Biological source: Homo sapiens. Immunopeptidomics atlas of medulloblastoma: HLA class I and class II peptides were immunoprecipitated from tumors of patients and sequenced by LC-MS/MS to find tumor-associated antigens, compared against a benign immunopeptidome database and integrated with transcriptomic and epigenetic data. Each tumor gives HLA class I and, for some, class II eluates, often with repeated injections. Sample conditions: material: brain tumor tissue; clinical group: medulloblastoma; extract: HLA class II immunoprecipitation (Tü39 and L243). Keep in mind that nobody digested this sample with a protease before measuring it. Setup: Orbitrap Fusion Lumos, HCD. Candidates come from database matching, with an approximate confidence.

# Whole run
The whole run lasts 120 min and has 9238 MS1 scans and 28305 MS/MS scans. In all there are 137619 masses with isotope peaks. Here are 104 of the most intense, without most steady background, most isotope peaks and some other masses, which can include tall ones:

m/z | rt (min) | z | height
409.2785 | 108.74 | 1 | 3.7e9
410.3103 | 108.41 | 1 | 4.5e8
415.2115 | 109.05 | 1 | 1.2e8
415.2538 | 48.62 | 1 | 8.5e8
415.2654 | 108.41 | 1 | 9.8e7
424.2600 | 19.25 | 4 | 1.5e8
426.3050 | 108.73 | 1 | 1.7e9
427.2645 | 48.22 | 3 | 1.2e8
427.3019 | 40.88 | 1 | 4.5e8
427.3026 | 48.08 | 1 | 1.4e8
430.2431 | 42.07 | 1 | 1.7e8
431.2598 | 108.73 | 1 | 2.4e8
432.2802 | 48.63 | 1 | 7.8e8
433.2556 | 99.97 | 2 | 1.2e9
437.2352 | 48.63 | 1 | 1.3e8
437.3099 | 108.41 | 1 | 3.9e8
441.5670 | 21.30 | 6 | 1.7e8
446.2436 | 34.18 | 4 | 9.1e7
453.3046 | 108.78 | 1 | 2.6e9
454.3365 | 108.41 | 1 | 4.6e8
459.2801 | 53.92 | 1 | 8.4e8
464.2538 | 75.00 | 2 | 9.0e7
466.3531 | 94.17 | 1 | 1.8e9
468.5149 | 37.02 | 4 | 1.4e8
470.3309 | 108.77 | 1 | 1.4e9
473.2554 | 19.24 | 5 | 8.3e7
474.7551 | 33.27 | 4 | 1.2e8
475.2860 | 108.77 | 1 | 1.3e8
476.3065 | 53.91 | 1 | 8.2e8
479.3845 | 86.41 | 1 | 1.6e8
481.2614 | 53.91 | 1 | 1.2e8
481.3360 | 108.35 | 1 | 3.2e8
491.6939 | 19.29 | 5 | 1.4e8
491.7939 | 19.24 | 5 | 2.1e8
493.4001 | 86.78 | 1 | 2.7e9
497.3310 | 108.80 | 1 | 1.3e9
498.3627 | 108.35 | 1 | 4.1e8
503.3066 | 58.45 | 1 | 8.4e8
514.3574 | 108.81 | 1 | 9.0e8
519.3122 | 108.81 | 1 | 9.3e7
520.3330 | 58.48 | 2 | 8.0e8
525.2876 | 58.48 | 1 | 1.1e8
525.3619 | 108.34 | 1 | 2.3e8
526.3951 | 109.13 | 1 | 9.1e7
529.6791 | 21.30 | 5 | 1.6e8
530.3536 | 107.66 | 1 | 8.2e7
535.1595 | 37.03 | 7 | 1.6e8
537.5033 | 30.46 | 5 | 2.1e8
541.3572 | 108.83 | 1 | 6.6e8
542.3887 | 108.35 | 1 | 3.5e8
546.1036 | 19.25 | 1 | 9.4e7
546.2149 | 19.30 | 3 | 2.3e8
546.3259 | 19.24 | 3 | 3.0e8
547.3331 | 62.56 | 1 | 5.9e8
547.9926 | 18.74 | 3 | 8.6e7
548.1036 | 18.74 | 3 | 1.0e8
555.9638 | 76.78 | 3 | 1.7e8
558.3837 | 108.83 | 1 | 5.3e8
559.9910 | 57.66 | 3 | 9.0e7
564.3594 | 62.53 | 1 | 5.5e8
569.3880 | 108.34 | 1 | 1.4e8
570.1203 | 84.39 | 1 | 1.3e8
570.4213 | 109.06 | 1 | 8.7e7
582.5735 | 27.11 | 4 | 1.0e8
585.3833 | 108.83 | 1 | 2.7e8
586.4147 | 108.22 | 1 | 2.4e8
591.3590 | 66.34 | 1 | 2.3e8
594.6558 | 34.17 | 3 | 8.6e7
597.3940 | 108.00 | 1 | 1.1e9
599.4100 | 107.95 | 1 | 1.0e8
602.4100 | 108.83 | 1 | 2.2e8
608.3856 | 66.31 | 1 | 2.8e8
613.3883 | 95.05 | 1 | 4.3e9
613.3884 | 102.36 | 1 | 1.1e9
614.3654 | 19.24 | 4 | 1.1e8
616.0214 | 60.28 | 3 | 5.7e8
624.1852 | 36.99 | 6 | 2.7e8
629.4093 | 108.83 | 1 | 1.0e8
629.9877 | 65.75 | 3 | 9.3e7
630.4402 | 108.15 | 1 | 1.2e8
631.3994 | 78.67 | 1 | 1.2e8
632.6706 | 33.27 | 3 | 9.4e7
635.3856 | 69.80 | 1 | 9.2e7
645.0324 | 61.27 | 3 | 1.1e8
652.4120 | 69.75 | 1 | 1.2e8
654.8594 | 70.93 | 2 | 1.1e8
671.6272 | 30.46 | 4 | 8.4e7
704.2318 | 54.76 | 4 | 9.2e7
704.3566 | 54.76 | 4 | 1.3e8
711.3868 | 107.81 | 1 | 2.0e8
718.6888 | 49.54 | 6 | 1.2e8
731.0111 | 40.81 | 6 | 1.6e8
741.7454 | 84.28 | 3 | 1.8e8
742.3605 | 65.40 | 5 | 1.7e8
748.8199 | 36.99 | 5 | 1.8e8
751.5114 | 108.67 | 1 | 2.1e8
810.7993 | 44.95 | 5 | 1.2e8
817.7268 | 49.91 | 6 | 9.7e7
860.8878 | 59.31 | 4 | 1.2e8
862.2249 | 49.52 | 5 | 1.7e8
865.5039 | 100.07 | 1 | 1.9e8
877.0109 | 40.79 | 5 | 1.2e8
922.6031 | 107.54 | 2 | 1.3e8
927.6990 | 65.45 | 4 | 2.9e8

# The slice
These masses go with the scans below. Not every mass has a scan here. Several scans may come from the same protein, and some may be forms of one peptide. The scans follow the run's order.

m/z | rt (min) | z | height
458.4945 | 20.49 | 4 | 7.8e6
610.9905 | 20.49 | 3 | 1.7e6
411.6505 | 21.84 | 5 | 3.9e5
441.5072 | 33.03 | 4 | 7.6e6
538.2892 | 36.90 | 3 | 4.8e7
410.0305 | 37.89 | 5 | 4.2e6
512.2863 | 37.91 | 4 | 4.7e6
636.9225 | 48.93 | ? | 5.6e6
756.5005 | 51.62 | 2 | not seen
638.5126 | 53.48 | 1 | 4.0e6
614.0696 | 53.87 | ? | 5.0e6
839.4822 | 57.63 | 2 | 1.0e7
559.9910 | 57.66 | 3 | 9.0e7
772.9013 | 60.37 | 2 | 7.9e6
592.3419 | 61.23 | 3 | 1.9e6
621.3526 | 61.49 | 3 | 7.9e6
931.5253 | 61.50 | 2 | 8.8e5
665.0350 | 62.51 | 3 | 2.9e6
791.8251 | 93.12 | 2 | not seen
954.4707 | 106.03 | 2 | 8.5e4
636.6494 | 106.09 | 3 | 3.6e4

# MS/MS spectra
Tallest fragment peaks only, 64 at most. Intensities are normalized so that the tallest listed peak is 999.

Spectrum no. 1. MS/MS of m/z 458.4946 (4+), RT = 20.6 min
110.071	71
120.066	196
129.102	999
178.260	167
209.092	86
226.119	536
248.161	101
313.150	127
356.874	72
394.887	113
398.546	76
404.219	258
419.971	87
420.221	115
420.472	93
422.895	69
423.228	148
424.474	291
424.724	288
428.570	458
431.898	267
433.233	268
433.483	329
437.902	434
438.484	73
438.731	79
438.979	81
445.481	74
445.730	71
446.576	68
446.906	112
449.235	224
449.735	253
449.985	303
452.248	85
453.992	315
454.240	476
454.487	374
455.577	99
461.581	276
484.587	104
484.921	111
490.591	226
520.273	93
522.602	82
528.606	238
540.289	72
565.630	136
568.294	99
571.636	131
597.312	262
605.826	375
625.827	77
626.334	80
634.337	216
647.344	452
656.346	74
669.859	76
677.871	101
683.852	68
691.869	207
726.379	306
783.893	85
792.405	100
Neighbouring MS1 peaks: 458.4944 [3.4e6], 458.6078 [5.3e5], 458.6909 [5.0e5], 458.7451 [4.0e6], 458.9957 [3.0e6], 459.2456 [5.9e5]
Interpreted peaks:
y1 +T: 120.066
y2 +K: 248.161
y4 +SN: 449.235
y5 +A: 520.273
y14++++: 433.233
b9++: 605.826
b9+++: 404.219
b10++ +T: 656.346
b10+++: 437.902
b11++ +A: 691.869
b11+++: 461.581
b12+++ +S: 490.591
b13++ +N: 792.405
b13+++: 528.606
b8-NH3++: 540.289
b9-NH3++: 597.312
b10-H2O++: 647.344
b12-H2O++: 726.379
b13-NH3++: 783.893
p-H2O++++: 453.992
p-NH3++++: 454.240
y14++++ 13C: 433.483
p-NH3++++ 13C: 454.487
Possible peptides:
1) TYRRRLSYNTASNKT (prob. 90%)

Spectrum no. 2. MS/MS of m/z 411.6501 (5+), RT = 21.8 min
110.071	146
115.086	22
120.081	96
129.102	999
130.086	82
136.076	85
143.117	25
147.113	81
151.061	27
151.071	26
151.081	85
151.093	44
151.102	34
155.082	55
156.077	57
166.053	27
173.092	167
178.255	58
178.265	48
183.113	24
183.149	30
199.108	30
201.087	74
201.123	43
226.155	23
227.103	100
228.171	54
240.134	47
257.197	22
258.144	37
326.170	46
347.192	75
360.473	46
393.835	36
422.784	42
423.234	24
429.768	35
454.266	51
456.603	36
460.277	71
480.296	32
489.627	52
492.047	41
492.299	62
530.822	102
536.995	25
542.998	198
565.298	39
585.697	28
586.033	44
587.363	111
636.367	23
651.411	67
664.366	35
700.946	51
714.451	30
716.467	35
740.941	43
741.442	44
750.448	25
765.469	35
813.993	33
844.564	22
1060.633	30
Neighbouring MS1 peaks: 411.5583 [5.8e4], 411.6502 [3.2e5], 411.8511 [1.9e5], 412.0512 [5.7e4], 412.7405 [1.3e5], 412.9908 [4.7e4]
Interpreted peaks:
y1 +K: 147.113
y3 +AE: 347.192
y4 +I: 460.277
y6 +KK: 716.467
y7 +K: 844.564
y7++: 422.784
y9 +SE: 1060.633
y9++: 530.822
y10++ +I: 587.363
y11++ +K: 651.411
y12++ +V: 700.946
y13++ +E: 765.469
y14++ +P: 813.993
y14+++: 542.998
y15+++ +K: 585.697
b2 +AE: 201.087
b13+++: 489.627
y1-H2O: 129.102
y1-NH3: 130.086
y2-H2O: 258.144
a2: 173.092
int PEV: 326.170
int EVKP: 454.266
y15+++ 13C: 586.033
Possible peptides:
1) AEVKPEVKISEKKKIAEK (prob. 99%)

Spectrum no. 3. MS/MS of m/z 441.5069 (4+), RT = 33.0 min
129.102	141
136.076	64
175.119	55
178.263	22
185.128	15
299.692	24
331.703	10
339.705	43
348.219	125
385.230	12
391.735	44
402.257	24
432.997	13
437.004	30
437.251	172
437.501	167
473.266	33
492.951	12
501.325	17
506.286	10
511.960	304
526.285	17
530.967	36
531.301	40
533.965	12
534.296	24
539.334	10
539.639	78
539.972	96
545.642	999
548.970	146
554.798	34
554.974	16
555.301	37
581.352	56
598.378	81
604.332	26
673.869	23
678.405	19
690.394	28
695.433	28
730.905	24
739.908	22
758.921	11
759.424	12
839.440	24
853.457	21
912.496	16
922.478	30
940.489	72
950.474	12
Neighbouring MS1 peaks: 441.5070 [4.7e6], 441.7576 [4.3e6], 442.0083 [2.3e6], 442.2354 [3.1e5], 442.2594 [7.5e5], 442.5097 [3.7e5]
Interpreted peaks:
y1 +R: 175.119
y3 +AR: 402.257
y4 +V: 501.325
y5 +P: 598.378
y5++: 299.692
y6 +P: 695.433
y6++: 348.219
y7++ +S: 391.735
y8++ +Y: 473.266
y9++ +Y: 554.798
y10++ +V: 604.332
y12+++ +IR: 492.951
y13+++ +G: 511.960
y14+++ +T: 545.642
y3-NH3: 385.230
y5-NH3: 581.352
y6-NH3: 678.405
y6-NH3++: 339.705
y11-NH3++: 673.869
y13-NH3++: 758.921
b5-NH3: 539.334
b9-NH3++: 526.285
p-H2O++++: 437.004
p-NH3++++: 437.251
Imm-Y: 136.076
p-NH3++++ 13C: 437.501
y9++ 13C: 555.301
y13-NH3++ 13C: 759.424
Possible peptides:
1) KTGIRVYYSPPVARR (prob. 99%)

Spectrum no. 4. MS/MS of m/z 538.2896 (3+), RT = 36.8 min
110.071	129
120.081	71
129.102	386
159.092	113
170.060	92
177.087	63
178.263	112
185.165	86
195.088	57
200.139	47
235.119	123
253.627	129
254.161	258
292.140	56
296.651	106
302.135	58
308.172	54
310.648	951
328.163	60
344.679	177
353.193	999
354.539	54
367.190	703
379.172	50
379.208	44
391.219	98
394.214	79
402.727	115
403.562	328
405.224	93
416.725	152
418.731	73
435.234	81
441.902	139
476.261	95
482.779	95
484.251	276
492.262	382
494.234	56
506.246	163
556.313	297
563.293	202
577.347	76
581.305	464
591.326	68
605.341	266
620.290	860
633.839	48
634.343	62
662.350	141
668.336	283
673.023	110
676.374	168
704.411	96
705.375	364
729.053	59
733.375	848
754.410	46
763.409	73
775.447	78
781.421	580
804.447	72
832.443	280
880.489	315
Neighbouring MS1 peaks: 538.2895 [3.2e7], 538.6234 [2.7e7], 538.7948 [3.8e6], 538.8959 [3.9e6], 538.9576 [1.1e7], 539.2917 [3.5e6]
Interpreted peaks:
y2 +AS: 177.087
y5 +HGI: 484.251
y6 +P: 581.305
y7 +S: 668.336
y8 +I: 781.421
y9 +V: 880.489
b2 +RP: 254.161
b3 +H: 391.219
b4 +D: 506.246
b4++: 253.627
b5 +N: 620.290
b5++: 310.648
b6 +I: 733.375
b6++: 367.190
b7 +V: 832.443
b7++: 416.725
b11++: 633.839
b12++ +G: 662.350
b14++ +IA: 754.410
y6-H2O: 563.293
y8-H2O: 763.409
b5-NH3++: 302.135
a6: 705.375
a7: 804.447
int HG: 195.088
int PH: 235.119
int PHG: 292.140
int HGI: 308.172
int SPHG: 379.172
int HGIA: 379.208
int PHGI: 405.224
int ISPH: 435.234
int PHGIA: 476.261
Imm-H: 110.071
b11++ 13C: 634.343
Possible peptides:
1) RPHDNIVISPHGIAS (prob. 99%)

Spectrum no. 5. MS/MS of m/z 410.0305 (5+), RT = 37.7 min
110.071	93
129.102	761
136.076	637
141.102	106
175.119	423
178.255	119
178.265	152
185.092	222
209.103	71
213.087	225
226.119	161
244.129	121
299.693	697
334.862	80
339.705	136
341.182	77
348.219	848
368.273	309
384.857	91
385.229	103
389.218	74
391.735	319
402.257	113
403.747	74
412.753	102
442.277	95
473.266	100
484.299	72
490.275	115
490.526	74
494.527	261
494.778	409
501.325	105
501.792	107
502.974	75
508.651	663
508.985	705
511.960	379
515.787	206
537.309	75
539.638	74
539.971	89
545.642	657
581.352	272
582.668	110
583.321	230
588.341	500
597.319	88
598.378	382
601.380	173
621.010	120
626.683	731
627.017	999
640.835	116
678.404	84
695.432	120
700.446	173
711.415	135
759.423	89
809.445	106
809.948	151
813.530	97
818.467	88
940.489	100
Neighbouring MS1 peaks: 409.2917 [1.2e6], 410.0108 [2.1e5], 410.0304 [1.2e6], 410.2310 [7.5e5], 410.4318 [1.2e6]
Relative to scan 3, this peptide measures about 283.12 Da heavier. Recurring here: scan 3's y5, y5++, y6, y6++, y7++, y8++, y13+++ and y14+++.
Interpreted peaks:
y1 +R: 175.119
y3 +AR: 402.257
y4 +V: 501.325
y5 +P: 598.378
y5++: 299.693
y6 +P: 695.432
y6++: 348.219
y7++ +S: 391.735
y8++ +Y: 473.266
y13+++: 511.960
y14+++ +T: 545.642
y15+++ +K: 588.341
y16+++ +D: 626.683
y3-NH3: 385.229
y4-NH3: 484.299
y5-NH3: 581.352
y6-NH3: 678.404
y6-NH3++: 339.705
y14-NH3++: 809.445
a2: 141.102
int SP: 185.092
int PD: 213.087
int DK: 244.129
int PDK: 341.182
Imm-Y: 136.076
y16+++ 13C: 627.017
y14-NH3++ 13C: 809.948
Possible peptides:
1) APDKTGIRVYYSPPVARR (prob. 99%)

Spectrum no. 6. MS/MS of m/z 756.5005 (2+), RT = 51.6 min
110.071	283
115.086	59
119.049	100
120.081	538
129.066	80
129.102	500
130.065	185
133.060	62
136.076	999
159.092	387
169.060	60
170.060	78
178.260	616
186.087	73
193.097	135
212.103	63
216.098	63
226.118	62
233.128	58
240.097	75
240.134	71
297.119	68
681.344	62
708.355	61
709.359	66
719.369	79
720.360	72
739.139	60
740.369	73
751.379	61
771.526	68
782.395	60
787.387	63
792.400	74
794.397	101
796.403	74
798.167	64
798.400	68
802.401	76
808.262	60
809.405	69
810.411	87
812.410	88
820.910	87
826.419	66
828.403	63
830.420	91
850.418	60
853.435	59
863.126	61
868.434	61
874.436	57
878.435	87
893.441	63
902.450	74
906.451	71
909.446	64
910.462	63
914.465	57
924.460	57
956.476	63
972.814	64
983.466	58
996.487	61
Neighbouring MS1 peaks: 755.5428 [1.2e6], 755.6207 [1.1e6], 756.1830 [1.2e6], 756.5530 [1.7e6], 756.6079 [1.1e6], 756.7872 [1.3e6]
Interpreted peaks: nothing assigned
Possible peptides: unknown

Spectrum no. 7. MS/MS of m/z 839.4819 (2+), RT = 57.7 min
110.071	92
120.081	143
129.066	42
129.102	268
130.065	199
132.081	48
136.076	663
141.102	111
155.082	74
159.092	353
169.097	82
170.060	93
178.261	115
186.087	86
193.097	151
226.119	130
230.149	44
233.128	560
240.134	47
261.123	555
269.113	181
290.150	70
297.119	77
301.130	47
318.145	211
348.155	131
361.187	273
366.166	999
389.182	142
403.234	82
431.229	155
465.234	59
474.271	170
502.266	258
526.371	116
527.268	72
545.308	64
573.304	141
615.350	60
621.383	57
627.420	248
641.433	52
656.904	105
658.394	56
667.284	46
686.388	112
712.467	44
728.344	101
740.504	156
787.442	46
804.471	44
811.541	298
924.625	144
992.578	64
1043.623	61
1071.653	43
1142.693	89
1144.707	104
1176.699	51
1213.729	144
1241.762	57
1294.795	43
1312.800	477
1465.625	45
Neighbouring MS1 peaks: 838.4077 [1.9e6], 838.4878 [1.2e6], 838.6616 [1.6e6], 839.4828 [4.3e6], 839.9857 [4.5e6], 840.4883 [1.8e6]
Interpreted peaks:
y2 +YS: 269.113
y3 +P: 366.166
y4 +V: 465.234
y9: 992.578
y11 +AI: 1176.699
b2 +AP: 169.097
b3 +G: 226.119
b4 +Y: 389.182
b5 +L: 502.266
b6 +A: 573.304
b7 +I: 686.388
b8 +T: 787.442
b10 +KK: 1043.623
b11 +V: 1142.693
b12 +A: 1213.729
b13 +V: 1312.800
b13++: 656.904
y3-H2O: 348.155
b13-H2O: 1294.795
a2: 141.102
a4: 361.187
a5: 474.271
a6: 545.308
a7: 658.394
int PG: 155.082
int TK: 230.149
int PY-CO: 233.128
int PY: 261.123
int PGY: 318.145
int PGYL: 431.229
int PGYLAI: 615.350
Imm-Y: 136.076
Possible peptides:
1) APGYLAITKKVAVPYS (prob. 99%)

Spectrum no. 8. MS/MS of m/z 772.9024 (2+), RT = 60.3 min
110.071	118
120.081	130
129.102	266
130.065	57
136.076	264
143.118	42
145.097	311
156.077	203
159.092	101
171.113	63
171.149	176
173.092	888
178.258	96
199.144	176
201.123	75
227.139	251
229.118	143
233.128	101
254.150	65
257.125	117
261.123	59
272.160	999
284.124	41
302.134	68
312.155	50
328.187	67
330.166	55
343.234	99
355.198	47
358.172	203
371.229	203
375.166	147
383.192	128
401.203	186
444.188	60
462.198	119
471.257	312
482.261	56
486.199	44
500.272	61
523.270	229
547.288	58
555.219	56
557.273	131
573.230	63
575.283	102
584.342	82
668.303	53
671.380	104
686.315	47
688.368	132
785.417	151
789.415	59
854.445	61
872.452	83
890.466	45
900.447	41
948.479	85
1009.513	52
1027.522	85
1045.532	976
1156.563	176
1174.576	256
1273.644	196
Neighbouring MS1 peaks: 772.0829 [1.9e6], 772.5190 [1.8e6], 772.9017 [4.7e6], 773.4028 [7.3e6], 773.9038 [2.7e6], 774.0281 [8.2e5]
Interpreted peaks:
y1 +H: 156.077
y2 +T: 257.125
y3 +T: 358.172
y4 +L: 471.257
y5 +I: 584.342
y6 +S: 671.380
y7 +N: 785.417
y8 +Y: 948.479
y9 +P: 1045.532
y9++: 523.270
y10 +E: 1174.576
y11 +V: 1273.644
b2 +TA: 173.092
b3 +V: 272.160
b4 +V: 371.229
b5 +E: 500.272
y9-H2O: 1027.522
y10-H2O: 1156.563
b3-H2O: 254.150
b5-H2O: 482.261
a2: 145.097
a4: 343.234
int AV-CO: 143.118
int AV: 171.113
int VV-CO: 171.149
int VV: 199.144
int SI: 201.123
int VE: 229.118
int PY-CO: 233.128
int PY: 261.123
int VVE: 328.187
int PYN: 375.166
int PYNS: 462.198
int PYNSI: 575.283
int PYNSIL: 688.368
Imm-H: 110.071
Imm-Y: 136.076
Possible peptides:
1) TAVVEPYNSILTTH (prob. 99%)

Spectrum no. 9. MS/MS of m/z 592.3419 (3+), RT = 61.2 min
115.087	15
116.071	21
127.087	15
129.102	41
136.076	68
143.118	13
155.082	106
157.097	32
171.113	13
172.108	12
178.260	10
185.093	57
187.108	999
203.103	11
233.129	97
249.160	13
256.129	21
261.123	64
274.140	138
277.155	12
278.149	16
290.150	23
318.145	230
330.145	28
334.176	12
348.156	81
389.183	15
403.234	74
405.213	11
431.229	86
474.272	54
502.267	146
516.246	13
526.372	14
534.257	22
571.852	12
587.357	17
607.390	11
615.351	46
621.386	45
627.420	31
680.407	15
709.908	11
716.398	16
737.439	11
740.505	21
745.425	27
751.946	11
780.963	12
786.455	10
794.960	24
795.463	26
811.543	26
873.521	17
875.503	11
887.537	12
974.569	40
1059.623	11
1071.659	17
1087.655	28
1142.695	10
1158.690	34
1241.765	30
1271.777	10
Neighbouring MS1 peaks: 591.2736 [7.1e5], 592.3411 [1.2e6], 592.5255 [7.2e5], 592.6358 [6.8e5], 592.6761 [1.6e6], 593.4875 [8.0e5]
Interpreted peaks:
y2 +PA: 187.108
y3 +S: 274.140
y5 +PY: 534.257
y10: 1059.623
b2 +PG: 155.082
b3 +Y: 318.145
b4 +L: 431.229
b5 +A: 502.267
b6 +I: 615.351
b7 +T: 716.398
b10 +KKV: 1071.659
b11 +A: 1142.695
b11++: 571.852
b12 +V: 1241.765
b12++: 621.386
b15++ +PYS: 794.960
y3-H2O: 256.129
y5-H2O: 516.246
a2: 127.087
a3: 290.150
a4: 403.234
a5: 474.272
a6: 587.357
int VA-CO: 143.118
int SP-CO: 157.097
int VA: 171.113
int SP: 185.093
int PY-CO: 233.129
int YL-CO: 249.160
int PY: 261.123
int YL: 277.155
int PYS-H2O: 330.145
int GYL: 334.176
int PYS: 348.156
int GYLA: 405.213
Imm-Y: 136.076
b15++ 13C: 795.463
Possible peptides:
1) PGYLAITKKVAVPYSPA (prob. 99%)

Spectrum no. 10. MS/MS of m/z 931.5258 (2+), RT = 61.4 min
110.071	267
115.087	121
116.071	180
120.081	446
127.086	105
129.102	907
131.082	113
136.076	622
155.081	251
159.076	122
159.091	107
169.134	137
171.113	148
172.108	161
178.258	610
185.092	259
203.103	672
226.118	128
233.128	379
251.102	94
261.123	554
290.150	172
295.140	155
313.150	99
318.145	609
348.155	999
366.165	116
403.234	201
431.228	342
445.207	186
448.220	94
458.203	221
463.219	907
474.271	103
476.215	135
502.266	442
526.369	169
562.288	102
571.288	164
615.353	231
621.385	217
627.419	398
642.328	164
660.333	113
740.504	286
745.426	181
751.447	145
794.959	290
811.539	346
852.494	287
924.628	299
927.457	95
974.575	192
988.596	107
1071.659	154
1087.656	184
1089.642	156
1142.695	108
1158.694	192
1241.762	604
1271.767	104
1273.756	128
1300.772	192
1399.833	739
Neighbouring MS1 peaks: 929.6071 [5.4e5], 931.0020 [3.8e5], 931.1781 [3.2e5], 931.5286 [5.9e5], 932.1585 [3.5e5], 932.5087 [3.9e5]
Interpreted peaks:
y1 +P: 116.071
y2 +S: 203.103
y3 +Y: 366.165
y4 +P: 463.219
y5 +V: 562.288
y9: 988.596
y10 +T: 1089.642
y12 +AI: 1273.756
y16++: 852.494
b2 +SA: 159.076
b4 +PG: 313.150
b5 +Y: 476.215
b7 +LA: 660.333
b13: 1300.772
b14 +V: 1399.833
y2-H2O: 185.092
y3-H2O: 348.155
y4-H2O: 445.207
y15-H2O++: 794.959
b4-H2O: 295.140
b5-H2O: 458.203
b6-H2O: 571.288
b7-H2O: 642.328
a2: 131.082
a5: 448.220
int PG-CO: 127.086
int PG: 155.081
int VA: 171.113
int APG: 226.118
int PY-CO: 233.128
int YS: 251.102
int PY: 261.123
int PGY: 318.145
int PGYL: 431.228
int PGYLA: 502.266
int PGYLAI: 615.353
Imm-Y: 136.076
Possible peptides:
1) SAPGYLAITKKVAVPYSP (prob. 99%)

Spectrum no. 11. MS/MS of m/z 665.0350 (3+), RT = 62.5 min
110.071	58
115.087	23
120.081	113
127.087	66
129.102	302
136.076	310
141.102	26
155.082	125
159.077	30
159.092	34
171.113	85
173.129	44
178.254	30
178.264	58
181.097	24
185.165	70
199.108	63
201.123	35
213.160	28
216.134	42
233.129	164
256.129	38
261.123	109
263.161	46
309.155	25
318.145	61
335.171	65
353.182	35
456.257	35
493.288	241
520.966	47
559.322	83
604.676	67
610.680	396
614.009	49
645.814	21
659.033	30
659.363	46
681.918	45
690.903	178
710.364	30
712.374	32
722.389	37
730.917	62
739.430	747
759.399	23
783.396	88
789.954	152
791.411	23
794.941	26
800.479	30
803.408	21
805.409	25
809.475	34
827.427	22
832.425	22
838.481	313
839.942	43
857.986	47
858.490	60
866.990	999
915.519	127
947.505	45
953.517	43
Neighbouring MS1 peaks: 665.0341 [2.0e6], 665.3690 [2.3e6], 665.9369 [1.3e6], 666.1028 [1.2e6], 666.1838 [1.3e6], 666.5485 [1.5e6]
Interpreted peaks:
y13++: 690.903
y14++ +P: 739.430
y15++ +T: 789.954
y16++ +P: 838.481
y16+++: 559.322
y17++ +G: 866.990
y18++ +P: 915.519
y18+++: 610.680
b2 +YP: 261.123
b3 +G: 318.145
y9-NH3: 953.517
y14-NH3++: 730.917
y17-H2O++: 857.986
a2: 233.129
p-H2O+++: 659.033
p-NH3+++: 659.363
int PG-CO: 127.087
int PG: 155.082
int GI: 171.113
int SI-CO: 173.129
int PT-H2O: 181.097
int PT: 199.108
int SI: 201.123
int GPT: 256.129
int PGPT: 353.182
Imm-Y: 136.076
y17-H2O++ 13C: 858.490
Possible peptides:
1) YPGPTPPSILPSRRGGILD (prob. 90%)

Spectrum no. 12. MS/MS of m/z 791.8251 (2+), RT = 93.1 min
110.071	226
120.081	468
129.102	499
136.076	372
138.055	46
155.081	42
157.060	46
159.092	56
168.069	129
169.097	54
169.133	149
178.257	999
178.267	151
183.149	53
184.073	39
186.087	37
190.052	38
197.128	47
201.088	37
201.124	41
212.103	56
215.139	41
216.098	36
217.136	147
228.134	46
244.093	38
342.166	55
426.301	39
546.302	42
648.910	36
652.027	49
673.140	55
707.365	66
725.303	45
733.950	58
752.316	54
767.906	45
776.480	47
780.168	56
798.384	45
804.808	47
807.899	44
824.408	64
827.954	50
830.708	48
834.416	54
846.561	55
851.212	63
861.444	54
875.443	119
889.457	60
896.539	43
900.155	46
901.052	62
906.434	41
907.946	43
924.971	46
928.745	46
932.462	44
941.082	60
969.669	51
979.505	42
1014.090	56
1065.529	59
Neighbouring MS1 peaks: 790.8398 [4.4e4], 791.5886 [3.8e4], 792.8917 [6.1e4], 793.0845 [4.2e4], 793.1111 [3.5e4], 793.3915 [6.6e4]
Interpreted peaks: nothing assigned
Possible peptides: none found

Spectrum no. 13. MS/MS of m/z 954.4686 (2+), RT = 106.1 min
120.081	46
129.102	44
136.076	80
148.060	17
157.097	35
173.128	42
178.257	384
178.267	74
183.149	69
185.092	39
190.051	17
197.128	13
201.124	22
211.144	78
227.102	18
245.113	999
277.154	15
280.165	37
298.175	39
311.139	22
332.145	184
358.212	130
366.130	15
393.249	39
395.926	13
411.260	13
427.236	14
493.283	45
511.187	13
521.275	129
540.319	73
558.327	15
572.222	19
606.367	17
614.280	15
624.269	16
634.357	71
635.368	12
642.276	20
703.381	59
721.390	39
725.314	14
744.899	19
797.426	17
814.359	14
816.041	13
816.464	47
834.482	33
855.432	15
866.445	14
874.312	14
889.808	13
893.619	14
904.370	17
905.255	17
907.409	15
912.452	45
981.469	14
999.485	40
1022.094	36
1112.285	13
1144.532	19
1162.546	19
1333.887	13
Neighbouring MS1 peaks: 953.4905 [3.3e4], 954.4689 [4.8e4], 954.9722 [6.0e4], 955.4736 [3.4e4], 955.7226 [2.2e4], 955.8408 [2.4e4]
Interpreted peaks:
y1 +E: 148.060
y2 +P: 245.113
y3 +S: 332.145
b2 +SL: 201.124
b3 +P: 298.175
b4 +L: 411.260
b5 +F: 558.327
b6 +Y: 721.390
b7 +I: 834.482
y2-H2O: 227.102
b3-H2O: 280.165
b4-H2O: 393.249
b5-H2O: 540.319
b6-H2O: 703.381
b7-H2O: 816.464
a2: 173.128
int SP-CO: 157.097
int LP-CO: 183.149
int SP: 185.092
int LP: 211.144
int YI: 277.154
int FY: 311.139
int PLF: 358.212
int YDS: 366.130
int PLFY: 521.275
int PLFYI: 634.357
int PLFYIY: 797.426
Imm-F: 120.081
Imm-Y: 136.076
Possible peptides:
1) SLPLFYIYDSYLTSPE (prob. 99%)

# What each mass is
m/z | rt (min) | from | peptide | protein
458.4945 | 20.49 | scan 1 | TYRRRLSYNTASNKT | RPL34
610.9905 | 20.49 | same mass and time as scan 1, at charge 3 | TYRRRLSYNTASNKT | RPL34
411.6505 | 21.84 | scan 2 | AEVKPEVKISEKKKIAEK | EIF3J
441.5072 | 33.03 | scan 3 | KTGIRVYYSPPVARR | MTCL2
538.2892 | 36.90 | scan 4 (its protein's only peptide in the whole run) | RPHDNIVISPHGIAS | SERPINE2 (rests on one peptide)
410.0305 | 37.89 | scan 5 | APDKTGIRVYYSPPVARR | MTCL2
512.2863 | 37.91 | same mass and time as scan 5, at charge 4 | APDKTGIRVYYSPPVARR | MTCL2
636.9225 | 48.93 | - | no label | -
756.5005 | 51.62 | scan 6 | no label | -
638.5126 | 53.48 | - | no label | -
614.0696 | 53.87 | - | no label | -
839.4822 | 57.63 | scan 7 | APGYLAITKKVAVPYS | CPE
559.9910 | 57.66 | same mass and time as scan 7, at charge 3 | APGYLAITKKVAVPYS | CPE
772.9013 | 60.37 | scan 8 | TAVVEPYNSILTTH | TUBA1A (or a close relative)
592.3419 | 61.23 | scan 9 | PGYLAITKKVAVPYSPA | CPE
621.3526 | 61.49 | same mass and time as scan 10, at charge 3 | SAPGYLAITKKVAVPYSP | CPE
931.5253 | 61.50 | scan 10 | SAPGYLAITKKVAVPYSP | CPE
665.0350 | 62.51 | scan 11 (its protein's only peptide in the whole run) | YPGPTPPSILPSRRGGILD | CRTC2 (rests on one peptide)
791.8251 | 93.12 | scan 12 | no label | -
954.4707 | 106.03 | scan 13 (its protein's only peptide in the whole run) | SLPLFYIYDSYLTSPE | MANEAL (rests on one peptide)
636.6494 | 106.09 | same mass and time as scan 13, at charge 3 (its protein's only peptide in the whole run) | SLPLFYIYDSYLTSPE | MANEAL (rests on one peptide)

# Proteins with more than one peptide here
- Scans 3 and 5: 2 peptides of Microtubule cross-linking factor 2 (MTCL2, O94964). These scans cover residues 1244-1261 of its 1661 residues.
- Scans 7, 9 and 10: 3 peptides of Carboxypeptidase E (CPE, P16870). These scans cover residues 424-442 of its 476 residues.